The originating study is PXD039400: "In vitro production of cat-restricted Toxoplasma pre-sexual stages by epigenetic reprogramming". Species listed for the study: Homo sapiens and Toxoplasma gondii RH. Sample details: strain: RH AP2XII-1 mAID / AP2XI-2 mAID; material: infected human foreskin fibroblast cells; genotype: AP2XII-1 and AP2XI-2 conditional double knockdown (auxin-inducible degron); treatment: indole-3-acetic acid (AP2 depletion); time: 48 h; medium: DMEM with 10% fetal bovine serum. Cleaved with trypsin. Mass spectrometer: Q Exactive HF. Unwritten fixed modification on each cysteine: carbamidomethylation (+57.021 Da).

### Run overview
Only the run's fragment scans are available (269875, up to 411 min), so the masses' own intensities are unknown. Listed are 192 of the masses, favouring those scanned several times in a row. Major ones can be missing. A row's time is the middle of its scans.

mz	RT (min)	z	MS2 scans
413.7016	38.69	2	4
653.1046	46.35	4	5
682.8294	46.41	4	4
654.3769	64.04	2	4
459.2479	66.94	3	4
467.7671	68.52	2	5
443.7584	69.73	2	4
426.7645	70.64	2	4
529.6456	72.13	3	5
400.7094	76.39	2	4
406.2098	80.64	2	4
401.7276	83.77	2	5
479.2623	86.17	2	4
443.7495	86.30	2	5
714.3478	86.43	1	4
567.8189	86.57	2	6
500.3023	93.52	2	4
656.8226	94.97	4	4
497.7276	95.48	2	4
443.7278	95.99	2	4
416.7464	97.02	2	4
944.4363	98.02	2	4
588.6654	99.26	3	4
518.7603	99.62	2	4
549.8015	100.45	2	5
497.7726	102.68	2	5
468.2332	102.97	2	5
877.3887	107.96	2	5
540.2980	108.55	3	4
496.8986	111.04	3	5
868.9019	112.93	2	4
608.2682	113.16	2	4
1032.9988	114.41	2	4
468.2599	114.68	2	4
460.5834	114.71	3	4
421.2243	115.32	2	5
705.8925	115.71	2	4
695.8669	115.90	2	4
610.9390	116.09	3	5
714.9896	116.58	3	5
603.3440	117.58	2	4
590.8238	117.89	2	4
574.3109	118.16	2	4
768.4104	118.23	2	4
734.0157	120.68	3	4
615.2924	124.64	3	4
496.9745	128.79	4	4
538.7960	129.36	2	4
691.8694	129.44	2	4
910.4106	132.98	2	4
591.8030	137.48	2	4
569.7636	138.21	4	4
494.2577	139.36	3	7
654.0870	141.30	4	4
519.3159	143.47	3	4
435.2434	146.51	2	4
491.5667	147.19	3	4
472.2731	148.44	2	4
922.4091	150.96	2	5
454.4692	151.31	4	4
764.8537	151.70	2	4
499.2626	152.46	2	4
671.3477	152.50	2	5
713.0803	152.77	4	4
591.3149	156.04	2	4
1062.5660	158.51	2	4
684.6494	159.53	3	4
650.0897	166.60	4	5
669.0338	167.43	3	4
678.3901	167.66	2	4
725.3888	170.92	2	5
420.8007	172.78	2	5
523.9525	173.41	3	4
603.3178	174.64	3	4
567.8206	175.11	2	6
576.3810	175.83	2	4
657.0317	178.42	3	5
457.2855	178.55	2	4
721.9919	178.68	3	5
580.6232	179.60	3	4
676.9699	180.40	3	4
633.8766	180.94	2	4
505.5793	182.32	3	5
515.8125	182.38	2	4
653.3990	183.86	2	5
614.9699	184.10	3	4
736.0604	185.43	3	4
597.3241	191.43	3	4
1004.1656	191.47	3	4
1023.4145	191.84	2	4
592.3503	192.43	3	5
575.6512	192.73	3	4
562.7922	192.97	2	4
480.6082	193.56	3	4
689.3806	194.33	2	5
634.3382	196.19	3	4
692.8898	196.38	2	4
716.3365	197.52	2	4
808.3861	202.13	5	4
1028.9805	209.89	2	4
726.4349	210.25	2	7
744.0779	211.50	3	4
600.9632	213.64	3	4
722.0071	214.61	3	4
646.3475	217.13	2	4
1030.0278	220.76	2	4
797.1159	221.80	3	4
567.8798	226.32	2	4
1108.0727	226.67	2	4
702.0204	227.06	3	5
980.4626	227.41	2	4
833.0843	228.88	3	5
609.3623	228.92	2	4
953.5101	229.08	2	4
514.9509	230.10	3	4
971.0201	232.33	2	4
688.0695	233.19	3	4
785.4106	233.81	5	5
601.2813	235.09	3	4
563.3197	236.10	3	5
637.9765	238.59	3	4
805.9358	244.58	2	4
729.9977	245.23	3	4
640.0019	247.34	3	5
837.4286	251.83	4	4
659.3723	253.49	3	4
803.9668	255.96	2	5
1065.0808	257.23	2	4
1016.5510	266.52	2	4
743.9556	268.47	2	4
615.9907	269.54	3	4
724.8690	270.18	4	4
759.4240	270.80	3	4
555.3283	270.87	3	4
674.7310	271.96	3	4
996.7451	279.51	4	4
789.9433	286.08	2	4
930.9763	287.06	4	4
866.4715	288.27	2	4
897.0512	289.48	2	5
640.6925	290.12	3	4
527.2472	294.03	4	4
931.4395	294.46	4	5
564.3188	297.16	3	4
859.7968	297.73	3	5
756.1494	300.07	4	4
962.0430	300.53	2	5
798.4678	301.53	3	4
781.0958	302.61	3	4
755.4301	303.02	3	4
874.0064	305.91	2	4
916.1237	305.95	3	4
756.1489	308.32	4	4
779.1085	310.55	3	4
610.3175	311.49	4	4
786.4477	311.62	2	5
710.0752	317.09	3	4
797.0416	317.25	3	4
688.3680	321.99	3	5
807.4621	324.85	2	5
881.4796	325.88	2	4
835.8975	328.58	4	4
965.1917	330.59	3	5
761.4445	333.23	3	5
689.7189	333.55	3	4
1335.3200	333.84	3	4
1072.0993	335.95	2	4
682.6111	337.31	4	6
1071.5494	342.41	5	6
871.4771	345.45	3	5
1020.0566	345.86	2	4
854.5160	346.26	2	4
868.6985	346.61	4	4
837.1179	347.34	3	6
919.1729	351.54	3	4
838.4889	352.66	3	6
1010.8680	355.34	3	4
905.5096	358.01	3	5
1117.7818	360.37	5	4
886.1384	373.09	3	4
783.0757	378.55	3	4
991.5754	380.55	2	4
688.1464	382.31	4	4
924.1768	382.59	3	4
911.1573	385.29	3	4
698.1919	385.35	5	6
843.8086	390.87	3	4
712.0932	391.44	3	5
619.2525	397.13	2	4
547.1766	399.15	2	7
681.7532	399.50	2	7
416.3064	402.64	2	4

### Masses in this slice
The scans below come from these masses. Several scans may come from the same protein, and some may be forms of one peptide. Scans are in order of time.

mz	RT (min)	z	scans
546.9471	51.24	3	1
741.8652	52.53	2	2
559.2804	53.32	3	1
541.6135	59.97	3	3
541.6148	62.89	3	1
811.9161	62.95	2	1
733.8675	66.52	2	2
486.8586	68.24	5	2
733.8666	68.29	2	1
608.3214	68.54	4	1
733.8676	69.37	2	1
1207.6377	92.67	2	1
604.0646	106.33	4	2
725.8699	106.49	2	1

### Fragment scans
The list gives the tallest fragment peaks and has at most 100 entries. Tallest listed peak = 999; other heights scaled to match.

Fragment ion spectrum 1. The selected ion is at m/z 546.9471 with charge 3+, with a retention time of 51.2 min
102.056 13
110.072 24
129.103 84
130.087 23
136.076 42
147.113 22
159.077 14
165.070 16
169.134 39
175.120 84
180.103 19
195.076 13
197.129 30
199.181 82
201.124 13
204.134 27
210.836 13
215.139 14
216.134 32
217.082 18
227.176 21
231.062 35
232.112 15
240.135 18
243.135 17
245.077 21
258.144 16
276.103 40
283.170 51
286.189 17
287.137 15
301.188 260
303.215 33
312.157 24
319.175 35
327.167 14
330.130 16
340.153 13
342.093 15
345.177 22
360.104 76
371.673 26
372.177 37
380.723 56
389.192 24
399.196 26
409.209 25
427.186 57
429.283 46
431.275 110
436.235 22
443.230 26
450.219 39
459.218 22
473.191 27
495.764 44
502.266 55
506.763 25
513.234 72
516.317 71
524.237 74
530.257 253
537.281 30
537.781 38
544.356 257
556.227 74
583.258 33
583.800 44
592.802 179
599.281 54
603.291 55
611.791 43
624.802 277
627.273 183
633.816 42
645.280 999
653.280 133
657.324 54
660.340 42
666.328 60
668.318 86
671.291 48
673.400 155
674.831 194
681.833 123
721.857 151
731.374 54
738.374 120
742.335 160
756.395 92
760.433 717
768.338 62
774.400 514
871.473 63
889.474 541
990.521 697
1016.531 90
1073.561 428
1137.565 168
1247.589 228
Rank 1: LLM[Oxidation]QM[Oxidation]TESELQKR
Estimated confidence: almost certain, 99%
Could also be: none
Ions assigned:
m/z 102.056: E immonium
m/z 175.120: y1
m/z 199.181: a2
m/z 227.176: b2
m/z 286.189: y2-NH3
m/z 303.215: y2
m/z 380.723: y6++
m/z 431.275: y3
m/z 436.235: y7-H2O++
m/z 495.764: y8++
m/z 502.266: b4
m/z 544.356: y4
m/z 624.802: y10-NH3++
m/z 673.400: y5
m/z 760.433: y6
m/z 871.473: y7-H2O
m/z 889.474: y7
m/z 990.521: y8
m/z 1073.561: y9-CH4SO
m/z 1137.565: y9
m/z 1247.589: y10-H2O
Probable second peptide in the scan: KTNADDPPVDDELEESKPGK [z=4] - y1 147.113, y2 204.134, y3 301.188, y4 429.283, y5 516.317, b5 530.257, b7 742.335, y7 774.400, y9 1016.531

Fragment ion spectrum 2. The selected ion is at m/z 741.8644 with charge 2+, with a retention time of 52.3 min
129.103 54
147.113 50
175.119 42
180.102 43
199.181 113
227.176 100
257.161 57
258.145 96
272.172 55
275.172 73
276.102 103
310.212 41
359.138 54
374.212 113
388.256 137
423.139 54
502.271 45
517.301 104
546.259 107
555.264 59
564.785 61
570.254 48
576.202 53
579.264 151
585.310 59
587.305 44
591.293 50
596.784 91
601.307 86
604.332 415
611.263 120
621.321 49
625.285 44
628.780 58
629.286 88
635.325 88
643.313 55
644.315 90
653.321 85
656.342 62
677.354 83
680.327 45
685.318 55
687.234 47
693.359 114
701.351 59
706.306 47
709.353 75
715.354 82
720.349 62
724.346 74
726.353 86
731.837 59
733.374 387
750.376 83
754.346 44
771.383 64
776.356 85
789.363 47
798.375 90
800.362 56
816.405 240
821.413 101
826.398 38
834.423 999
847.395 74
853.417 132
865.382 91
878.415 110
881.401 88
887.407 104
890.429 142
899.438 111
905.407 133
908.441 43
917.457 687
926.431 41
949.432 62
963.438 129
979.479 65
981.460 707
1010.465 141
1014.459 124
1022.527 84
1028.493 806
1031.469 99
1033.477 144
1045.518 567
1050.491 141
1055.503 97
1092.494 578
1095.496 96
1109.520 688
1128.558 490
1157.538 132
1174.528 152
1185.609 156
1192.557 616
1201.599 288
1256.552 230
Against scan 1, this peptide measures about 156.11 Da lighter. Recurring here: scan 1's b2 and b4. Shifted by that mass: that scan's y2 to 147.113 (y1 here), y3 to 275.172 (y2 here), y4 to 388.256 (y3 here), y5 to 517.301 (y4 here), y6 to 604.332 (y5 here).
Rank 1: LLM[Oxidation]QM[Oxidation]TESELQK
Estimated confidence: almost certain, 99%
Could also be: none
Ions assigned:
m/z 129.103: y1-H2O
m/z 147.113: y1
m/z 199.181: a2
m/z 227.176: b2
m/z 257.161: y2-H2O
m/z 258.145: y2-NH3
m/z 275.172: y2
m/z 310.212: b3-CH4SO
m/z 374.212: b3
m/z 388.256: y3
m/z 423.139: internal M[Oxidation]QM[Oxidation]
m/z 502.271: b4
m/z 517.301: y4
m/z 546.259: y9-H2O++
m/z 555.264: y9++
m/z 585.310: b5-CH4SO
m/z 587.305: y5-NH3
m/z 596.784: y10-CH4SO++
m/z 604.332: y5
m/z 628.780: y10++
m/z 629.286: y10++ 13C
m/z 653.321: y11-CH4SO++
m/z 685.318: y11++
m/z 733.374: y6
m/z 816.405: y7-H2O
m/z 834.423: y7
m/z 917.457: y8-CH4SO
m/z 981.460: y8
m/z 1031.469: b9-CH4SO
m/z 1045.518: y9-CH4SO
m/z 1092.494: y9-NH3
m/z 1109.520: y9
m/z 1192.557: y10-CH4SO
m/z 1256.552: y10

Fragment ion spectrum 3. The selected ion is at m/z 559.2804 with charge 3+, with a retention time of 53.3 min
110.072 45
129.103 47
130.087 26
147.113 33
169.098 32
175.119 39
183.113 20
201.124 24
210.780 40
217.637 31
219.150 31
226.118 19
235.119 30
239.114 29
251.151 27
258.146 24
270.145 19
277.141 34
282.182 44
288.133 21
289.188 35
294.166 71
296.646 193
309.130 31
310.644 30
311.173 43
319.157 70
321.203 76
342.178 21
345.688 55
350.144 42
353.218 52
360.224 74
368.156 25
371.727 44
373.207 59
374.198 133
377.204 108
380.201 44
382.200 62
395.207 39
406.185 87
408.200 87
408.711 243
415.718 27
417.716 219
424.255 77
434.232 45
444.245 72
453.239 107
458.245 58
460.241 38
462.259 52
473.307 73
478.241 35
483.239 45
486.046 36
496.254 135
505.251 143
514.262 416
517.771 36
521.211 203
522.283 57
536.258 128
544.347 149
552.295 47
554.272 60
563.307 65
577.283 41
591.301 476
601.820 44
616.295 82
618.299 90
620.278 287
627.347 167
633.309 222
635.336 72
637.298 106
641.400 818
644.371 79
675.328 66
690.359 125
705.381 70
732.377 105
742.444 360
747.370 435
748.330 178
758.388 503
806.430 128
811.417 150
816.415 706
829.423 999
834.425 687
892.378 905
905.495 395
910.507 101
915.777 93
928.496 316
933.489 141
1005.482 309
Rank 1: DPHGNVQVAMIHTEK
Estimated confidence: almost certain, 99%
Could also be: none
Ions assigned:
m/z 110.072: H immonium
m/z 129.103: y1-H2O
m/z 130.087: y1-NH3
m/z 147.113: y1
m/z 258.146: y2-H2O
m/z 309.130: internal HGN
m/z 310.644: b6++
m/z 342.178: internal NVQ
m/z 350.144: b3
m/z 368.156: internal HTE
m/z 377.204: y3
m/z 406.185: internal PHGN
m/z 408.200: internal HGNV
m/z 483.239: internal MIHT
m/z 496.254: y4-H2O
m/z 505.251: internal PHGNV
m/z 514.262: y4
m/z 521.211: b5
m/z 620.278: b6
m/z 627.347: y5
m/z 633.309: internal PHGNVQ
m/z 635.336: y11++
m/z 732.377: y13++
m/z 748.330: b7
m/z 758.388: y6
m/z 811.417: y7-H2O
m/z 829.423: y7
m/z 928.496: y8
Probable second peptide in the scan: HRPAEVGSVTPAIAAAK [z=3] - y3 289.188, b2 294.166, y4 360.224, b4 462.259, y5 473.307, y6 544.347, b5 591.301, y7 641.400, y8 742.444, b8 834.425, b9 933.489

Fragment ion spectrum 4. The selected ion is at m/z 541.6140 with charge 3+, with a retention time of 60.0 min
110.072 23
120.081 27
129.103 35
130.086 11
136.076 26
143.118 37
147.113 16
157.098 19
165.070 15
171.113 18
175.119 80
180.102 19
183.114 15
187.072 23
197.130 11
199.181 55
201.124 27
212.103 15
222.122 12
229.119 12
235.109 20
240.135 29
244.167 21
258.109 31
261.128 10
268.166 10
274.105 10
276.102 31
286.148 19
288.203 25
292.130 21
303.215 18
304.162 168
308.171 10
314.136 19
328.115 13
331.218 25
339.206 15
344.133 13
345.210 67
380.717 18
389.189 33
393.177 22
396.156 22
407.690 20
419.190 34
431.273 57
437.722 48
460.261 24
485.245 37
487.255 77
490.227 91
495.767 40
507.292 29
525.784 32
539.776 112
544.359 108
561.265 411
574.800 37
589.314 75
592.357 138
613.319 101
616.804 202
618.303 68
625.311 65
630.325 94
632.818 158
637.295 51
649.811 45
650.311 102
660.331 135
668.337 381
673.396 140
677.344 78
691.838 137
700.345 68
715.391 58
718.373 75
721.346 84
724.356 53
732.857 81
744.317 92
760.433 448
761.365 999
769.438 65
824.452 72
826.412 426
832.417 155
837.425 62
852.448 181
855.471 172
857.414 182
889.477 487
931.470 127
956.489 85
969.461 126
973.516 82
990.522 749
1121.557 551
Relative to scan 1, this peptide measures about 16.00 Da lighter. Recurring here: scan 1's y3, y4, y5, y6, y6++, y7, y8 and y8++. Moved by the same mass: scan 1's y9 to 1121.557.
Rank 1: LLM[Oxidation]QMTESELQKR
Estimated confidence: almost certain, 99%
Could also be: none
Ions assigned:
m/z 175.119: y1
m/z 199.181: a2
m/z 303.215: y2
m/z 380.717: y6++
m/z 431.273: y3
m/z 485.245: b4-NH3
m/z 487.255: y8-NH3++
m/z 495.767: y8++
m/z 544.359: y4
m/z 616.804: y10-NH3++
m/z 625.311: y10++
m/z 673.396: y5
m/z 760.433: y6
m/z 889.477: y7
m/z 990.522: y8
m/z 1121.557: y9

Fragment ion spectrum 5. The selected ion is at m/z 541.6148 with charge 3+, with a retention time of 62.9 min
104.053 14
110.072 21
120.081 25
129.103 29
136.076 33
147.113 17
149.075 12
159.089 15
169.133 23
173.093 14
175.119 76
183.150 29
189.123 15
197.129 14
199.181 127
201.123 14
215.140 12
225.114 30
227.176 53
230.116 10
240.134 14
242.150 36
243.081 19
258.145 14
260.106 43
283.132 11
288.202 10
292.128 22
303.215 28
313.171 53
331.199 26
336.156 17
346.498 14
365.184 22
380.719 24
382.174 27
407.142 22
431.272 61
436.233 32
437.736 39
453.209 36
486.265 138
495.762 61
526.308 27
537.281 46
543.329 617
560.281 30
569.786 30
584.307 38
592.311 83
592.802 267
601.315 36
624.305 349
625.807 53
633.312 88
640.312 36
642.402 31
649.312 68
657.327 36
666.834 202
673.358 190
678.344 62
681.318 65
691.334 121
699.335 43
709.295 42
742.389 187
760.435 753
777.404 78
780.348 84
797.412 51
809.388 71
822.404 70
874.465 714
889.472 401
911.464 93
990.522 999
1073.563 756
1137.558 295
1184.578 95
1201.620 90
Same precursor as scan 4, but 3 min later. A modification may sit on another residue here, which would move the fragments between the two sites. The peaks in common include scan 4's y1, y2, y3, y6, y6++, y7, y8 and y8++.
Rank 1: LLMQM[Oxidation]TESELQKR
Estimated confidence: highly likely, 90%
Could also be: LLM[Oxidation]QMTESELQKR (less likely, 5%)
Localization is not certain.
Ions assigned (best match):
m/z 104.053: M immonium
m/z 175.119: y1
m/z 199.181: a2
m/z 227.176: b2
m/z 303.215: y2
m/z 380.719: y6++
m/z 407.142: internal MQM[Oxidation]
m/z 431.272: y3
m/z 436.233: y7-H2O++
m/z 495.762: y8++
m/z 560.281: y9-H2O++
m/z 624.305: y10-H2O++
m/z 633.312: b5
m/z 760.435: y6
m/z 889.472: y7
m/z 990.522: y8
m/z 1073.563: y9-CH4SO
m/z 1137.558: y9
m/z 1201.620: y10-CH4SO

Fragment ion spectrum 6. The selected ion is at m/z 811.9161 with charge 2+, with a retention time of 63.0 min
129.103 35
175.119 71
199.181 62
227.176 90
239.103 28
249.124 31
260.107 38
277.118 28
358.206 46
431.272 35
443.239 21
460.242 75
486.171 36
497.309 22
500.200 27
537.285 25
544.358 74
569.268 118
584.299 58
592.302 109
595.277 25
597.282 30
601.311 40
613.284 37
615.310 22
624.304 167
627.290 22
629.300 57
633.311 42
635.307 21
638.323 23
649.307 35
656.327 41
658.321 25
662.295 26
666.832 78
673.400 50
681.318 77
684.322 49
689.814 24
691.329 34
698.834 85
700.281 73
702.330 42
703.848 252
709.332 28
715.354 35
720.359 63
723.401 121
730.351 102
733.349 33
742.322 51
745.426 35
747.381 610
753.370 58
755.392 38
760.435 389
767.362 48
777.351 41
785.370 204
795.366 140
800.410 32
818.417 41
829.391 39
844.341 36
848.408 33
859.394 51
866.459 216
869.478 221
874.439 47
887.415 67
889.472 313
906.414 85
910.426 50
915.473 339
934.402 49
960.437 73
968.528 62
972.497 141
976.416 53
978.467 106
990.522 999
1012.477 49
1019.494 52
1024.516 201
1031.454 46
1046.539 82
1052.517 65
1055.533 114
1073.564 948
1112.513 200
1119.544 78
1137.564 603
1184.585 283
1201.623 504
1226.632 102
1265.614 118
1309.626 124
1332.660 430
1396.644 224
The same neutral mass as scan 4, at another charge, but 3 min later. A modification may sit on another residue here, which would move the fragments between the two sites. Shared peaks include that scan's y1, y3, y4, y5, y6, y7 and y8.
Rank 1: LLMQM[Oxidation]TESELQKR
Estimated confidence: almost certain, 99%
Could also be: none
Ions assigned:
m/z 175.119: y1
m/z 199.181: a2
m/z 227.176: b2
m/z 431.272: y3
m/z 544.358: y4
m/z 624.304: y10-H2O++
m/z 633.311: b5
m/z 666.832: y11-CH4SO++
m/z 673.400: y5
m/z 698.834: y11++
m/z 760.435: y6
m/z 889.472: y7
m/z 990.522: y8
m/z 1073.564: y9-CH4SO
m/z 1119.544: y9-H2O
m/z 1137.564: y9
m/z 1201.623: y10-CH4SO
m/z 1265.614: y10
m/z 1332.660: y11-CH4SO

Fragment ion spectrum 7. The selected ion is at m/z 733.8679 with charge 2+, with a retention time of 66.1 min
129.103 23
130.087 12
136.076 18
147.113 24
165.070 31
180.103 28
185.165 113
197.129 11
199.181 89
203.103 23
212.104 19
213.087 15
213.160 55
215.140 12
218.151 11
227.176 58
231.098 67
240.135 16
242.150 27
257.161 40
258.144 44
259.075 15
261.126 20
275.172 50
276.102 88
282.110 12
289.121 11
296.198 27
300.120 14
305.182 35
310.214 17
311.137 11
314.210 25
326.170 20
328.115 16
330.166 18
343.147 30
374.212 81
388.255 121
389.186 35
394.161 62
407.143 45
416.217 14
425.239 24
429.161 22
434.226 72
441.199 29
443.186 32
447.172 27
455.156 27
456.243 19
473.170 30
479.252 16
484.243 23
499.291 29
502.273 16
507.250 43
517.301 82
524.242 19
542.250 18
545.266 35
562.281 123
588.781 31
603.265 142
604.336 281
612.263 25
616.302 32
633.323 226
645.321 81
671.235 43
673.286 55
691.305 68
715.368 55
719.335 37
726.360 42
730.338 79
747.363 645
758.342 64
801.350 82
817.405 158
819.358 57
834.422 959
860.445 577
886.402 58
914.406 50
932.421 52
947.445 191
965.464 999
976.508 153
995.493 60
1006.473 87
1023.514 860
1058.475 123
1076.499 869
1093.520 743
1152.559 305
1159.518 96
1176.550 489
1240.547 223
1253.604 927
Compared with scan 2, the neutral mass is about 15.99 Da lighter. Recurring here: that scan's b3, b4, y1, y2, y3, y4, y5 and y7. Shifted by that mass: that scan's y8 to 965.464, y9 to 1093.520, y10 to 1240.547.
Rank 1: LLM[Oxidation]QMTESELQK
Estimated confidence: almost certain, 99%
Could also be: none
Ions assigned:
m/z 129.103: y1-H2O
m/z 130.087: y1-NH3
m/z 147.113: y1
m/z 199.181: a2
m/z 203.103: internal TE-CO
m/z 213.087: internal TE-H2O
m/z 227.176: b2
m/z 231.098: internal TE
m/z 242.150: internal LQ
m/z 257.161: y2-H2O
m/z 258.144: y2-NH3
m/z 261.126: internal LM[Oxidation]
m/z 275.172: y2
m/z 276.102: internal M[Oxidation]Q
m/z 310.214: b3-CH4SO
m/z 330.166: internal SEL
m/z 374.212: b3
m/z 388.255: y3
m/z 389.186: internal LM[Oxidation]Q
m/z 407.143: internal M[Oxidation]QM
m/z 447.172: internal TESE
m/z 499.291: y4-H2O
m/z 502.273: b4
m/z 517.301: y4
m/z 604.336: y5
m/z 612.263: y10-NH3++
m/z 715.368: y6-H2O
m/z 817.405: y7-NH3
m/z 834.422: y7
m/z 932.421: b8-H2O
m/z 947.445: y8-H2O
m/z 965.464: y8
m/z 1076.499: y9-NH3
m/z 1093.520: y9
m/z 1240.547: y10
Probable second peptide in the scan: VITEYLNAQESAK [z=2] - b2 213.160, y2 218.151, y3 305.182, b3 314.210, y4 434.226, y5 562.281, y6 633.323, y7 747.363, y8 860.445, y9 1023.514, y10 1152.559, y11 1253.604

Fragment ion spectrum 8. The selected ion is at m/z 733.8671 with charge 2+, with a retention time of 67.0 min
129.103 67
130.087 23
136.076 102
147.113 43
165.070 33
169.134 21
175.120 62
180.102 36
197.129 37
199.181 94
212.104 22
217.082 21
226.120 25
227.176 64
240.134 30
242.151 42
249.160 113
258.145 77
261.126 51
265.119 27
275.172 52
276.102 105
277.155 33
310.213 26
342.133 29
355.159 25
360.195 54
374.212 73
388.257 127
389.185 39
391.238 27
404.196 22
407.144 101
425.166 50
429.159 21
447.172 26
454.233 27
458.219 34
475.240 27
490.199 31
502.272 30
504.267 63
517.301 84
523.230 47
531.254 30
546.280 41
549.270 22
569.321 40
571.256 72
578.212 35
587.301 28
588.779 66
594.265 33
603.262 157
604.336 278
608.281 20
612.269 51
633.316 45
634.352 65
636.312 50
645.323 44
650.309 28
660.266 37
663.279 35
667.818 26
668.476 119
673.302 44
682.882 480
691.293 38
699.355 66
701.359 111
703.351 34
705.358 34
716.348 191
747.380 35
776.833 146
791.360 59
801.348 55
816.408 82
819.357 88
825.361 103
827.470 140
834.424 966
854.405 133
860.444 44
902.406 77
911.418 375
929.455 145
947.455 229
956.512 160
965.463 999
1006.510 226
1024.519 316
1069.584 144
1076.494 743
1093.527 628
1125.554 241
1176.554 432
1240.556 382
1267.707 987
The same precursor as scan 7. Shared peaks include that scan's y2, y3, y4, y5, y7, y8, y9 and y10.
Rank 1: LLM[Oxidation]QMTESELQK
Estimated confidence: almost certain, 99%
Could also be: none
Ions assigned:
m/z 129.103: y1-H2O
m/z 130.087: y1-NH3
m/z 147.113: y1
m/z 199.181: a2
m/z 217.082: internal ES
m/z 227.176: b2
m/z 242.151: internal LQ
m/z 258.145: y2-NH3
m/z 261.126: internal LM[Oxidation]
m/z 275.172: y2
m/z 276.102: internal M[Oxidation]Q
m/z 310.213: b3-CH4SO
m/z 374.212: b3
m/z 388.257: y3
m/z 389.185: internal LM[Oxidation]Q
m/z 407.144: internal M[Oxidation]QM
m/z 447.172: internal TESE
m/z 490.199: internal QMTE
m/z 502.272: b4
m/z 517.301: y4
m/z 587.301: y5-NH3
m/z 604.336: y5
m/z 612.269: y10-NH3++
m/z 633.316: b5
m/z 716.348: b6-H2O
m/z 816.408: y7-H2O
m/z 834.424: y7
m/z 947.455: y8-H2O
m/z 965.463: y8
m/z 1076.494: y9-NH3
m/z 1093.527: y9
m/z 1176.554: y10-CH4SO
m/z 1240.556: y10

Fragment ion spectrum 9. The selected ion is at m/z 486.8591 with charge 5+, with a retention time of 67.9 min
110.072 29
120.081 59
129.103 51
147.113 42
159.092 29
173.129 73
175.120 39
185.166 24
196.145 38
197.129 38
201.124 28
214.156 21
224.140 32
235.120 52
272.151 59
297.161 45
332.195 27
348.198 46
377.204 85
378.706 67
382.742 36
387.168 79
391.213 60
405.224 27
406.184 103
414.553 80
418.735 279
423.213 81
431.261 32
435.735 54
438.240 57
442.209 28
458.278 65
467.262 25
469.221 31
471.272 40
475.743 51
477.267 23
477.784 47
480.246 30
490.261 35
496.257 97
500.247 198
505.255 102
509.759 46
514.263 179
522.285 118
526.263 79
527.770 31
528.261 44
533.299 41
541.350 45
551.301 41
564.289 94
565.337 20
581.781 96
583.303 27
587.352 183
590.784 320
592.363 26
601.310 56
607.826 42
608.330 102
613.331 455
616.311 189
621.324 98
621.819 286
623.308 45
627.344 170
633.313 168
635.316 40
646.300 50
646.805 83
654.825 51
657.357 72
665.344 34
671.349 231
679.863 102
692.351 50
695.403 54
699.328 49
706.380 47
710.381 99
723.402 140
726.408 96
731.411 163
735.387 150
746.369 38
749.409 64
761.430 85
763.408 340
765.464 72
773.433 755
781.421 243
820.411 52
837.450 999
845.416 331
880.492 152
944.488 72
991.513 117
Compared with scan 3, the neutral mass is about 754.44 Da heavier. Recurring here: that scan's y1, y3, y4 and y5.
Rank 1: QLLLDRDPHGNVQVAM[Oxidation]IHTEK
Estimated confidence: highly likely, 90%
Could also be: none
Ions assigned:
m/z 110.072: H immonium
m/z 129.103: y1-H2O
m/z 147.113: y1
m/z 214.156: a2
m/z 224.140: b2-H2O
m/z 377.204: y3
m/z 391.213: y10+++
m/z 406.184: internal PHGN
m/z 418.735: b7-H2O++
m/z 423.213: y7++
m/z 467.262: b8-H2O++
m/z 469.221: internal AM[Oxidation]IH
m/z 496.257: b13+++
m/z 500.247: internal LDRD
m/z 505.255: internal PHGNV
m/z 514.263: y4
m/z 526.263: y14+++
m/z 527.770: y9-H2O++
m/z 528.261: y9-NH3++
m/z 565.337: b5-H2O
m/z 621.324: b11-H2O++
m/z 621.819: b11-NH3++
m/z 627.344: y5
m/z 633.313: internal PHGNVQ
m/z 671.349: b12-NH3++
m/z 679.863: b12++
m/z 710.381: y6-CH4SO
m/z 735.387: b13-NH3++
m/z 781.421: y7-CH4SO
m/z 837.450: b7-NH3
m/z 845.416: y7
m/z 880.492: y8-CH4SO
m/z 944.488: y8

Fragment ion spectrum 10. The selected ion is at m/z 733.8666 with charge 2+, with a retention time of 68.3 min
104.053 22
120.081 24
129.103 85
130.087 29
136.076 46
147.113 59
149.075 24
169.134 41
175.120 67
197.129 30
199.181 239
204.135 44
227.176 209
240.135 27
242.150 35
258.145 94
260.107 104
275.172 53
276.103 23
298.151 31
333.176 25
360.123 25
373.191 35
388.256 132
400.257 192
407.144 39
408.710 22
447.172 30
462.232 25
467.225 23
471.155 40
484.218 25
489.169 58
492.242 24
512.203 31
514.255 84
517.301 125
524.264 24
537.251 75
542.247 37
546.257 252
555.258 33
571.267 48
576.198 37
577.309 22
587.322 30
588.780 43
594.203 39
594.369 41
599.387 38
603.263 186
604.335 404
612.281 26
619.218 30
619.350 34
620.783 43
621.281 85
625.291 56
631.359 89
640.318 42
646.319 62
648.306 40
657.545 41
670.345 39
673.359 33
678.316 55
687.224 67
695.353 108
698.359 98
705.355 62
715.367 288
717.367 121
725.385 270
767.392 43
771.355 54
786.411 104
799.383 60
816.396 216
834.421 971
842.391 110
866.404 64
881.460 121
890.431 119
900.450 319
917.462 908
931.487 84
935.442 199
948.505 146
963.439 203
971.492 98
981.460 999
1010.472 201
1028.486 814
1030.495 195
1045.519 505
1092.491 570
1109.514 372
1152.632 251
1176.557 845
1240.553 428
Same precursor as scan 8. A modification may sit on another residue here, which would move the fragments between the two sites. Recurring here: scan 8's b2, y1, y2, y3, y4, y5, y7 and y10.
Rank 1: LLMQM[Oxidation]TESELQK
Estimated confidence: almost certain, 99%
Could also be: none
Ions assigned:
m/z 104.053: M immonium
m/z 129.103: y1-H2O
m/z 130.087: y1-NH3
m/z 147.113: y1
m/z 199.181: a2
m/z 227.176: b2
m/z 242.150: internal LQ
m/z 258.145: y2-NH3
m/z 260.107: internal MQ
m/z 275.172: y2
m/z 276.103: internal QM[Oxidation]
m/z 373.191: internal LMQ
m/z 388.256: y3
m/z 407.144: internal MQM[Oxidation]
m/z 408.710: y7-H2O++
m/z 447.172: internal TESE
m/z 517.301: y4
m/z 546.257: y9-H2O++
m/z 555.258: y9++
m/z 588.780: y10-CH4SO++
m/z 604.335: y5
m/z 620.783: y10++
m/z 715.367: y6-H2O
m/z 834.421: y7
m/z 917.462: y8-CH4SO
m/z 963.439: y8-H2O
m/z 981.460: y8
m/z 1045.519: y9-CH4SO
m/z 1092.491: y9-NH3
m/z 1109.514: y9
m/z 1176.557: y10-CH4SO
m/z 1240.553: y10

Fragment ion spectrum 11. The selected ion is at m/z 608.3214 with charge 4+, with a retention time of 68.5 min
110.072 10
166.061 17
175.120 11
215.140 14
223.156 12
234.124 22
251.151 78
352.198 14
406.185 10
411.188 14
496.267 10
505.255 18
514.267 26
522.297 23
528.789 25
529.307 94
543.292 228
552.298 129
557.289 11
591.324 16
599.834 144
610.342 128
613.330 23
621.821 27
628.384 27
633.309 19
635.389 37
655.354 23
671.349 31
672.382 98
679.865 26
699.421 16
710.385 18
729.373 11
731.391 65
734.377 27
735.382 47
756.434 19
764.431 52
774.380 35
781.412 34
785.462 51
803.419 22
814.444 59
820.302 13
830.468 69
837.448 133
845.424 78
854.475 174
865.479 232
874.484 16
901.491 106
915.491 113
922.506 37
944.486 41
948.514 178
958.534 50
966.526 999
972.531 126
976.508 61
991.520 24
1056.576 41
Same neutral mass as scan 9, in a different charge state. Shared peaks include scan 9's b12++, b13+++, y4, y7 and y8.
Rank 1: QLLLDRDPHGNVQVAM[Oxidation]IHTEK
Estimated confidence: highly likely, 90%
Could also be: none
Ions assigned:
m/z 110.072: H immonium
m/z 496.267: b13+++
m/z 514.267: y4
m/z 621.821: b11-NH3++
m/z 671.349: b12-NH3++
m/z 679.865: b12++
m/z 710.385: y6-CH4SO
m/z 735.382: b13-NH3++
m/z 774.380: y6
m/z 837.448: b7-NH3
m/z 845.424: y7
m/z 854.475: b7
m/z 944.486: y8
Probable second peptide in the scan: IHTTELFVTR [z=2] - y1 175.120, b2 251.151, b3 352.198, y5 635.389, y6 764.431, y7 865.479, y8 966.526

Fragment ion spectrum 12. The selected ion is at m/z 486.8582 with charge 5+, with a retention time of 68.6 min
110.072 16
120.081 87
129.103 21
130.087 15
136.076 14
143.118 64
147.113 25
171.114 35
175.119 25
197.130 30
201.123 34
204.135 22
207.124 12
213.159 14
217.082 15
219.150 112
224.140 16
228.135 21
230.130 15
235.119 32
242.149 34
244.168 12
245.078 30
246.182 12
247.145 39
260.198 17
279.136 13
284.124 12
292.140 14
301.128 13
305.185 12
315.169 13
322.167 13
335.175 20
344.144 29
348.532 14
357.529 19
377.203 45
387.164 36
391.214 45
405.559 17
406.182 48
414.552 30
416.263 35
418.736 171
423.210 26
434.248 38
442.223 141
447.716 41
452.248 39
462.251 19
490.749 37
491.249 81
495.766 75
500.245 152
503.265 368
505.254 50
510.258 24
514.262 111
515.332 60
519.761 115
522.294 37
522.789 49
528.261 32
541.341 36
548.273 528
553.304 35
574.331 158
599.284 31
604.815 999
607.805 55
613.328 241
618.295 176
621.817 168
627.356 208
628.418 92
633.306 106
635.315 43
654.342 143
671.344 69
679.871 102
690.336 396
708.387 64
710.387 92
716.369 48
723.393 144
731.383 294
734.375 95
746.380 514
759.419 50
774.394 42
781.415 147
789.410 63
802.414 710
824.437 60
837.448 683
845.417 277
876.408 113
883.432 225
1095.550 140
Same neutral mass as scan 11, at another charge and at about the same time. The peaks in common include that scan's b12++, y4, y6 and y7.
Rank 1: QLLLDRDPHGNVQVAM[Oxidation]IHTEK
Estimated confidence: highly likely, 90%
Could also be: none
Ions assigned:
m/z 110.072: H immonium
m/z 129.103: y1-H2O
m/z 130.087: y1-NH3
m/z 147.113: y1
m/z 224.140: b2-H2O
m/z 242.149: b2
m/z 292.140: internal PHG
m/z 377.203: y3
m/z 387.164: internal DRD
m/z 391.214: y10+++
m/z 406.182: internal PHGN
m/z 418.736: b7-H2O++
m/z 423.210: y7++
m/z 500.245: internal LDRD
m/z 505.254: internal PHGNV
m/z 514.262: y4
m/z 528.261: y9-NH3++
m/z 621.817: b11-NH3++
m/z 627.356: y5
m/z 671.344: b12-NH3++
m/z 679.871: b12++
m/z 710.387: y6-CH4SO
m/z 774.394: y6
m/z 837.448: b7-NH3
m/z 845.417: y7

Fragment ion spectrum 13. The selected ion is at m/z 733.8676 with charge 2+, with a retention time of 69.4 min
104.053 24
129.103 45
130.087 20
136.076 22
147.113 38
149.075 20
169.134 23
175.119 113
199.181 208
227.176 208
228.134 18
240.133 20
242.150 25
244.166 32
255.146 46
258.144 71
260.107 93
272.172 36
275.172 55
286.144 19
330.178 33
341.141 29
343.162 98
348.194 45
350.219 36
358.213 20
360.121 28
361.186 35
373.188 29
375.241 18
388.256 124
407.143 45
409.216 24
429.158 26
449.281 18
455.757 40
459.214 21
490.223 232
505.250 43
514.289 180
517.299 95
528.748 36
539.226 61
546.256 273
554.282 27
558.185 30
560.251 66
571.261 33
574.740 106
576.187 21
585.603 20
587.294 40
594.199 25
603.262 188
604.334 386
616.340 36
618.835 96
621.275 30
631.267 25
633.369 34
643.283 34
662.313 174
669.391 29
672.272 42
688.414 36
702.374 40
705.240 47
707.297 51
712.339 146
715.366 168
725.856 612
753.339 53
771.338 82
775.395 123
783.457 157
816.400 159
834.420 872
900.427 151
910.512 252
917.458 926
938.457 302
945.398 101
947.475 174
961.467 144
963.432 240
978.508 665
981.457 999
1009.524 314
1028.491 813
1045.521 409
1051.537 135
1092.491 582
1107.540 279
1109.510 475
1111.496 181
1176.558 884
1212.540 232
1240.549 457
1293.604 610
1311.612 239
Same precursor as scan 7, but 3 min later. A modification may sit on another residue here, which would move the fragments between the two sites. The peaks in common include scan 7's b2, y1, y2, y3, y4, y5, y7 and y10.
Rank 1: LLMQM[Oxidation]TESELQK
Estimated confidence: almost certain, 99%
Could also be: none
Ions assigned:
m/z 104.053: M immonium
m/z 129.103: y1-H2O
m/z 130.087: y1-NH3
m/z 147.113: y1
m/z 199.181: a2
m/z 227.176: b2
m/z 258.144: y2-NH3
m/z 275.172: y2
m/z 358.213: b3
m/z 373.188: internal LMQ
m/z 388.256: y3
m/z 407.143: internal MQM[Oxidation]
m/z 517.299: y4
m/z 546.256: y9-H2O++
m/z 604.334: y5
m/z 715.366: y6-H2O
m/z 834.420: y7
m/z 917.458: y8-CH4SO
m/z 981.457: y8
m/z 1045.521: y9-CH4SO
m/z 1092.491: y9-NH3
m/z 1109.510: y9
m/z 1176.558: y10-CH4SO
m/z 1240.549: y10
Probable second peptide in the scan: RVTYLVMDEADR [z=2] - y1 175.119, y3 361.186, y4 490.223, b5 633.369, b8 978.508

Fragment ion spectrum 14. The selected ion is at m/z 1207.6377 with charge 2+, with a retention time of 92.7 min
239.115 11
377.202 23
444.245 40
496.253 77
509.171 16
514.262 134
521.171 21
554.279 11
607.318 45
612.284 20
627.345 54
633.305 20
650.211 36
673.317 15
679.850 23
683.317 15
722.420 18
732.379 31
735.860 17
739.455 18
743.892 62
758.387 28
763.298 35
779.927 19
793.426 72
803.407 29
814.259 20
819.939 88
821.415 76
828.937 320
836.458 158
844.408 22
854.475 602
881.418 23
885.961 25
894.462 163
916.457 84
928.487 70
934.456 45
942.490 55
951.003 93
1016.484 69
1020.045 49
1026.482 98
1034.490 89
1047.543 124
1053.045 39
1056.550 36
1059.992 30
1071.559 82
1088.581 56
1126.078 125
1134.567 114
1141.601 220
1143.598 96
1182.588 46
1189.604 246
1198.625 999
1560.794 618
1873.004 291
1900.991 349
Against scan 12, the neutral mass is about 15.99 Da lighter. Recurring here: scan 12's y3, y4 and y5. Shifted by that mass: scan 12's y6 to 758.387.
Rank 1: QLLLDRDPHGNVQVAMIHTEK
Estimated confidence: almost certain, 99%
Could also be: none
Ions assigned:
m/z 239.115: internal HT
m/z 377.202: y3
m/z 496.253: y4-H2O
m/z 514.262: y4
m/z 627.345: y5
m/z 633.305: internal PHGNVQ
m/z 679.850: b12++
m/z 722.420: b6-NH3
m/z 732.379: y13++
m/z 739.455: b6
m/z 743.892: b13++
m/z 758.387: y6
m/z 793.426: b14++
m/z 819.939: b15-H2O++
m/z 828.937: b15++
m/z 836.458: b7-H2O
m/z 854.475: b7
m/z 885.961: b16-NH3++
m/z 894.462: b16++
m/z 916.457: y16++
m/z 928.487: y8
m/z 942.490: b17-NH3++
m/z 951.003: b17++
m/z 1056.550: y9
m/z 1071.559: b9-NH3
m/z 1088.581: b9
m/z 1126.078: b20-NH3++
m/z 1134.567: b20++
m/z 1143.598: y20++
m/z 1198.625: precursor-H2O++
m/z 1560.794: y14
m/z 1873.004: a17
m/z 1900.991: b17

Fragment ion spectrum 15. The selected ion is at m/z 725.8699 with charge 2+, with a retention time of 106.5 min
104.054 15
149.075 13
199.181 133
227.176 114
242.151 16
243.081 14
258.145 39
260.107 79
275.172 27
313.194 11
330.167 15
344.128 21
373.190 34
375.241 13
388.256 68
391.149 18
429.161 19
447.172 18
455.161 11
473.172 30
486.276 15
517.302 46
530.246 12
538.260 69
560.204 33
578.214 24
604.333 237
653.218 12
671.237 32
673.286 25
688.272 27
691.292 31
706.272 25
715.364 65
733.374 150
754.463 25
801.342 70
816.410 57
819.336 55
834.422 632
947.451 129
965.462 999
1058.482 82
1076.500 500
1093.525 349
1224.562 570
Relative to scan 10, this peptide measures about 15.99 Da lighter. The peaks in common include scan 10's b2, y2, y3, y4, y5 and y7. Shifted by that mass: that scan's y8 to 965.462, y9 to 1093.525, y10 to 1224.562.
Rank 1: LLMQMTESELQK
Estimated confidence: almost certain, 99%
Could also be: none
Ions assigned:
m/z 104.054: M immonium
m/z 199.181: a2
m/z 227.176: b2
m/z 242.151: internal LQ
m/z 258.145: y2-NH3
m/z 260.107: internal MQ
m/z 275.172: y2
m/z 330.167: internal SEL
m/z 373.190: internal LMQ
m/z 388.256: y3
m/z 391.149: internal MQM
m/z 447.172: internal TESE
m/z 486.276: b4
m/z 517.302: y4
m/z 538.260: y9-H2O++
m/z 604.333: y5
m/z 715.364: y6-H2O
m/z 733.374: y6
m/z 816.410: y7-H2O
m/z 834.422: y7
m/z 947.451: y8-H2O
m/z 965.462: y8
m/z 1076.500: y9-NH3
m/z 1093.525: y9
m/z 1224.562: y10

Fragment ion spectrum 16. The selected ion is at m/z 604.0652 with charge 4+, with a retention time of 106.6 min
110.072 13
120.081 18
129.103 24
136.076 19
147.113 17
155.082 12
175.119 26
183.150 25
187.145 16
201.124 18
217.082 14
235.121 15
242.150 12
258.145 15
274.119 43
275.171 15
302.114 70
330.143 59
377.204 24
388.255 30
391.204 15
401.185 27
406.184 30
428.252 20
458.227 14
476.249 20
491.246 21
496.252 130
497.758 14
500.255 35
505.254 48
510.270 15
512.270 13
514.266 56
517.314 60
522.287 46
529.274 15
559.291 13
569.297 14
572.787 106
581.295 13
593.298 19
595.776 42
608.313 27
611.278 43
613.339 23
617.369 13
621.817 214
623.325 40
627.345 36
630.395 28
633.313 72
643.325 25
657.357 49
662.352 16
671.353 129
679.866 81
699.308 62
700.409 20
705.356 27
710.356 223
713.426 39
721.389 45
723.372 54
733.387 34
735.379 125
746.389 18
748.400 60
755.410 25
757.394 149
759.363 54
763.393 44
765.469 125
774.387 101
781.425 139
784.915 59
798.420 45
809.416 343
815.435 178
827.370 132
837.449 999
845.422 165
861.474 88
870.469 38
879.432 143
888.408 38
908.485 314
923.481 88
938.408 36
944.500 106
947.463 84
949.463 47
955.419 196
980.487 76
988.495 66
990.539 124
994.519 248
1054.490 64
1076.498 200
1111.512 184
Relative to scan 12, the neutral mass is about 17.02 Da lighter. Shared peaks include scan 12's y1, y3, y4, y5, y6 and y7. Shifted by that mass, divided by the ion's charge: scan 12's b12++ to 671.353.
Rank 1: [Gln->pyro-Glu]-QLLLDRDPHGNVQVAM[Oxidation]IHTEK
Estimated confidence: almost certain, 99%
Could also be: none
Ions assigned:
m/z 110.072: H immonium
m/z 129.103: y1-H2O
m/z 147.113: y1
m/z 258.145: y2-H2O
m/z 377.204: y3
m/z 406.184: internal PHGN
m/z 496.252: y4-H2O
m/z 505.254: internal PHGNV
m/z 514.266: y4
m/z 621.817: b11++
m/z 627.345: y5
m/z 633.313: internal PHGNVQ
m/z 662.352: b12-H2O++
m/z 671.353: b12++
m/z 735.379: b13++
m/z 774.387: y6
m/z 781.425: y7-CH4SO
m/z 784.915: b14++
m/z 837.449: b7
m/z 845.422: y7
m/z 944.500: y8

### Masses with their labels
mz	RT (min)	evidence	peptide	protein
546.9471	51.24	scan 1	LLM[Oxidation]QM[Oxidation]TESELQKR	Pyrophosphate--fructose 6-phosphate 1-phosphotransferase (B9Q857)
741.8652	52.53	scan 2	LLM[Oxidation]QM[Oxidation]TESELQK	Pyrophosphate--fructose 6-phosphate 1-phosphotransferase (B9Q857)
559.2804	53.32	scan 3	DPHGNVQVAMIHTEK	Pyrophosphate--fructose 6-phosphate 1-phosphotransferase (B9Q857)
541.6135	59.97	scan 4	LLM[Oxidation]QMTESELQKR	Pyrophosphate--fructose 6-phosphate 1-phosphotransferase (B9Q857)
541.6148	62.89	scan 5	LLMQM[Oxidation]TESELQKR (site uncertain)	Pyrophosphate--fructose 6-phosphate 1-phosphotransferase (B9Q857)
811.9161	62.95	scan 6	LLMQM[Oxidation]TESELQKR	Pyrophosphate--fructose 6-phosphate 1-phosphotransferase (B9Q857)
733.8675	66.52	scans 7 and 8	LLM[Oxidation]QMTESELQK	Pyrophosphate--fructose 6-phosphate 1-phosphotransferase (B9Q857)
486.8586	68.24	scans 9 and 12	QLLLDRDPHGNVQVAM[Oxidation]IHTEK	Pyrophosphate--fructose 6-phosphate 1-phosphotransferase (B9Q857)
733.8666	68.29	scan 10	LLMQM[Oxidation]TESELQK	Pyrophosphate--fructose 6-phosphate 1-phosphotransferase (B9Q857)
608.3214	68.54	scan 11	QLLLDRDPHGNVQVAM[Oxidation]IHTEK	Pyrophosphate--fructose 6-phosphate 1-phosphotransferase (B9Q857)
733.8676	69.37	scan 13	LLMQM[Oxidation]TESELQK	Pyrophosphate--fructose 6-phosphate 1-phosphotransferase (B9Q857)
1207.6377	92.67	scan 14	QLLLDRDPHGNVQVAMIHTEK	Pyrophosphate--fructose 6-phosphate 1-phosphotransferase (B9Q857)
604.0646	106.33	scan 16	[Gln->pyro-Glu]-QLLLDRDPHGNVQVAM[Oxidation]IHTEK	Pyrophosphate--fructose 6-phosphate 1-phosphotransferase (B9Q857)
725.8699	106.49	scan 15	LLMQMTESELQK	Pyrophosphate--fructose 6-phosphate 1-phosphotransferase (B9Q857)

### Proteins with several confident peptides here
- Scans 1, 2, 3, 4, 5, 6, 7, 8, 9, 10, 11, 12, 13, 14, 15 and 16: 4 peptides of Pyrophosphate--fructose 6-phosphate 1-phosphotransferase (BN1205_067980, B9Q857, Toxoplasma gondii). These scans cover residues 418-451 of its 1225 residues.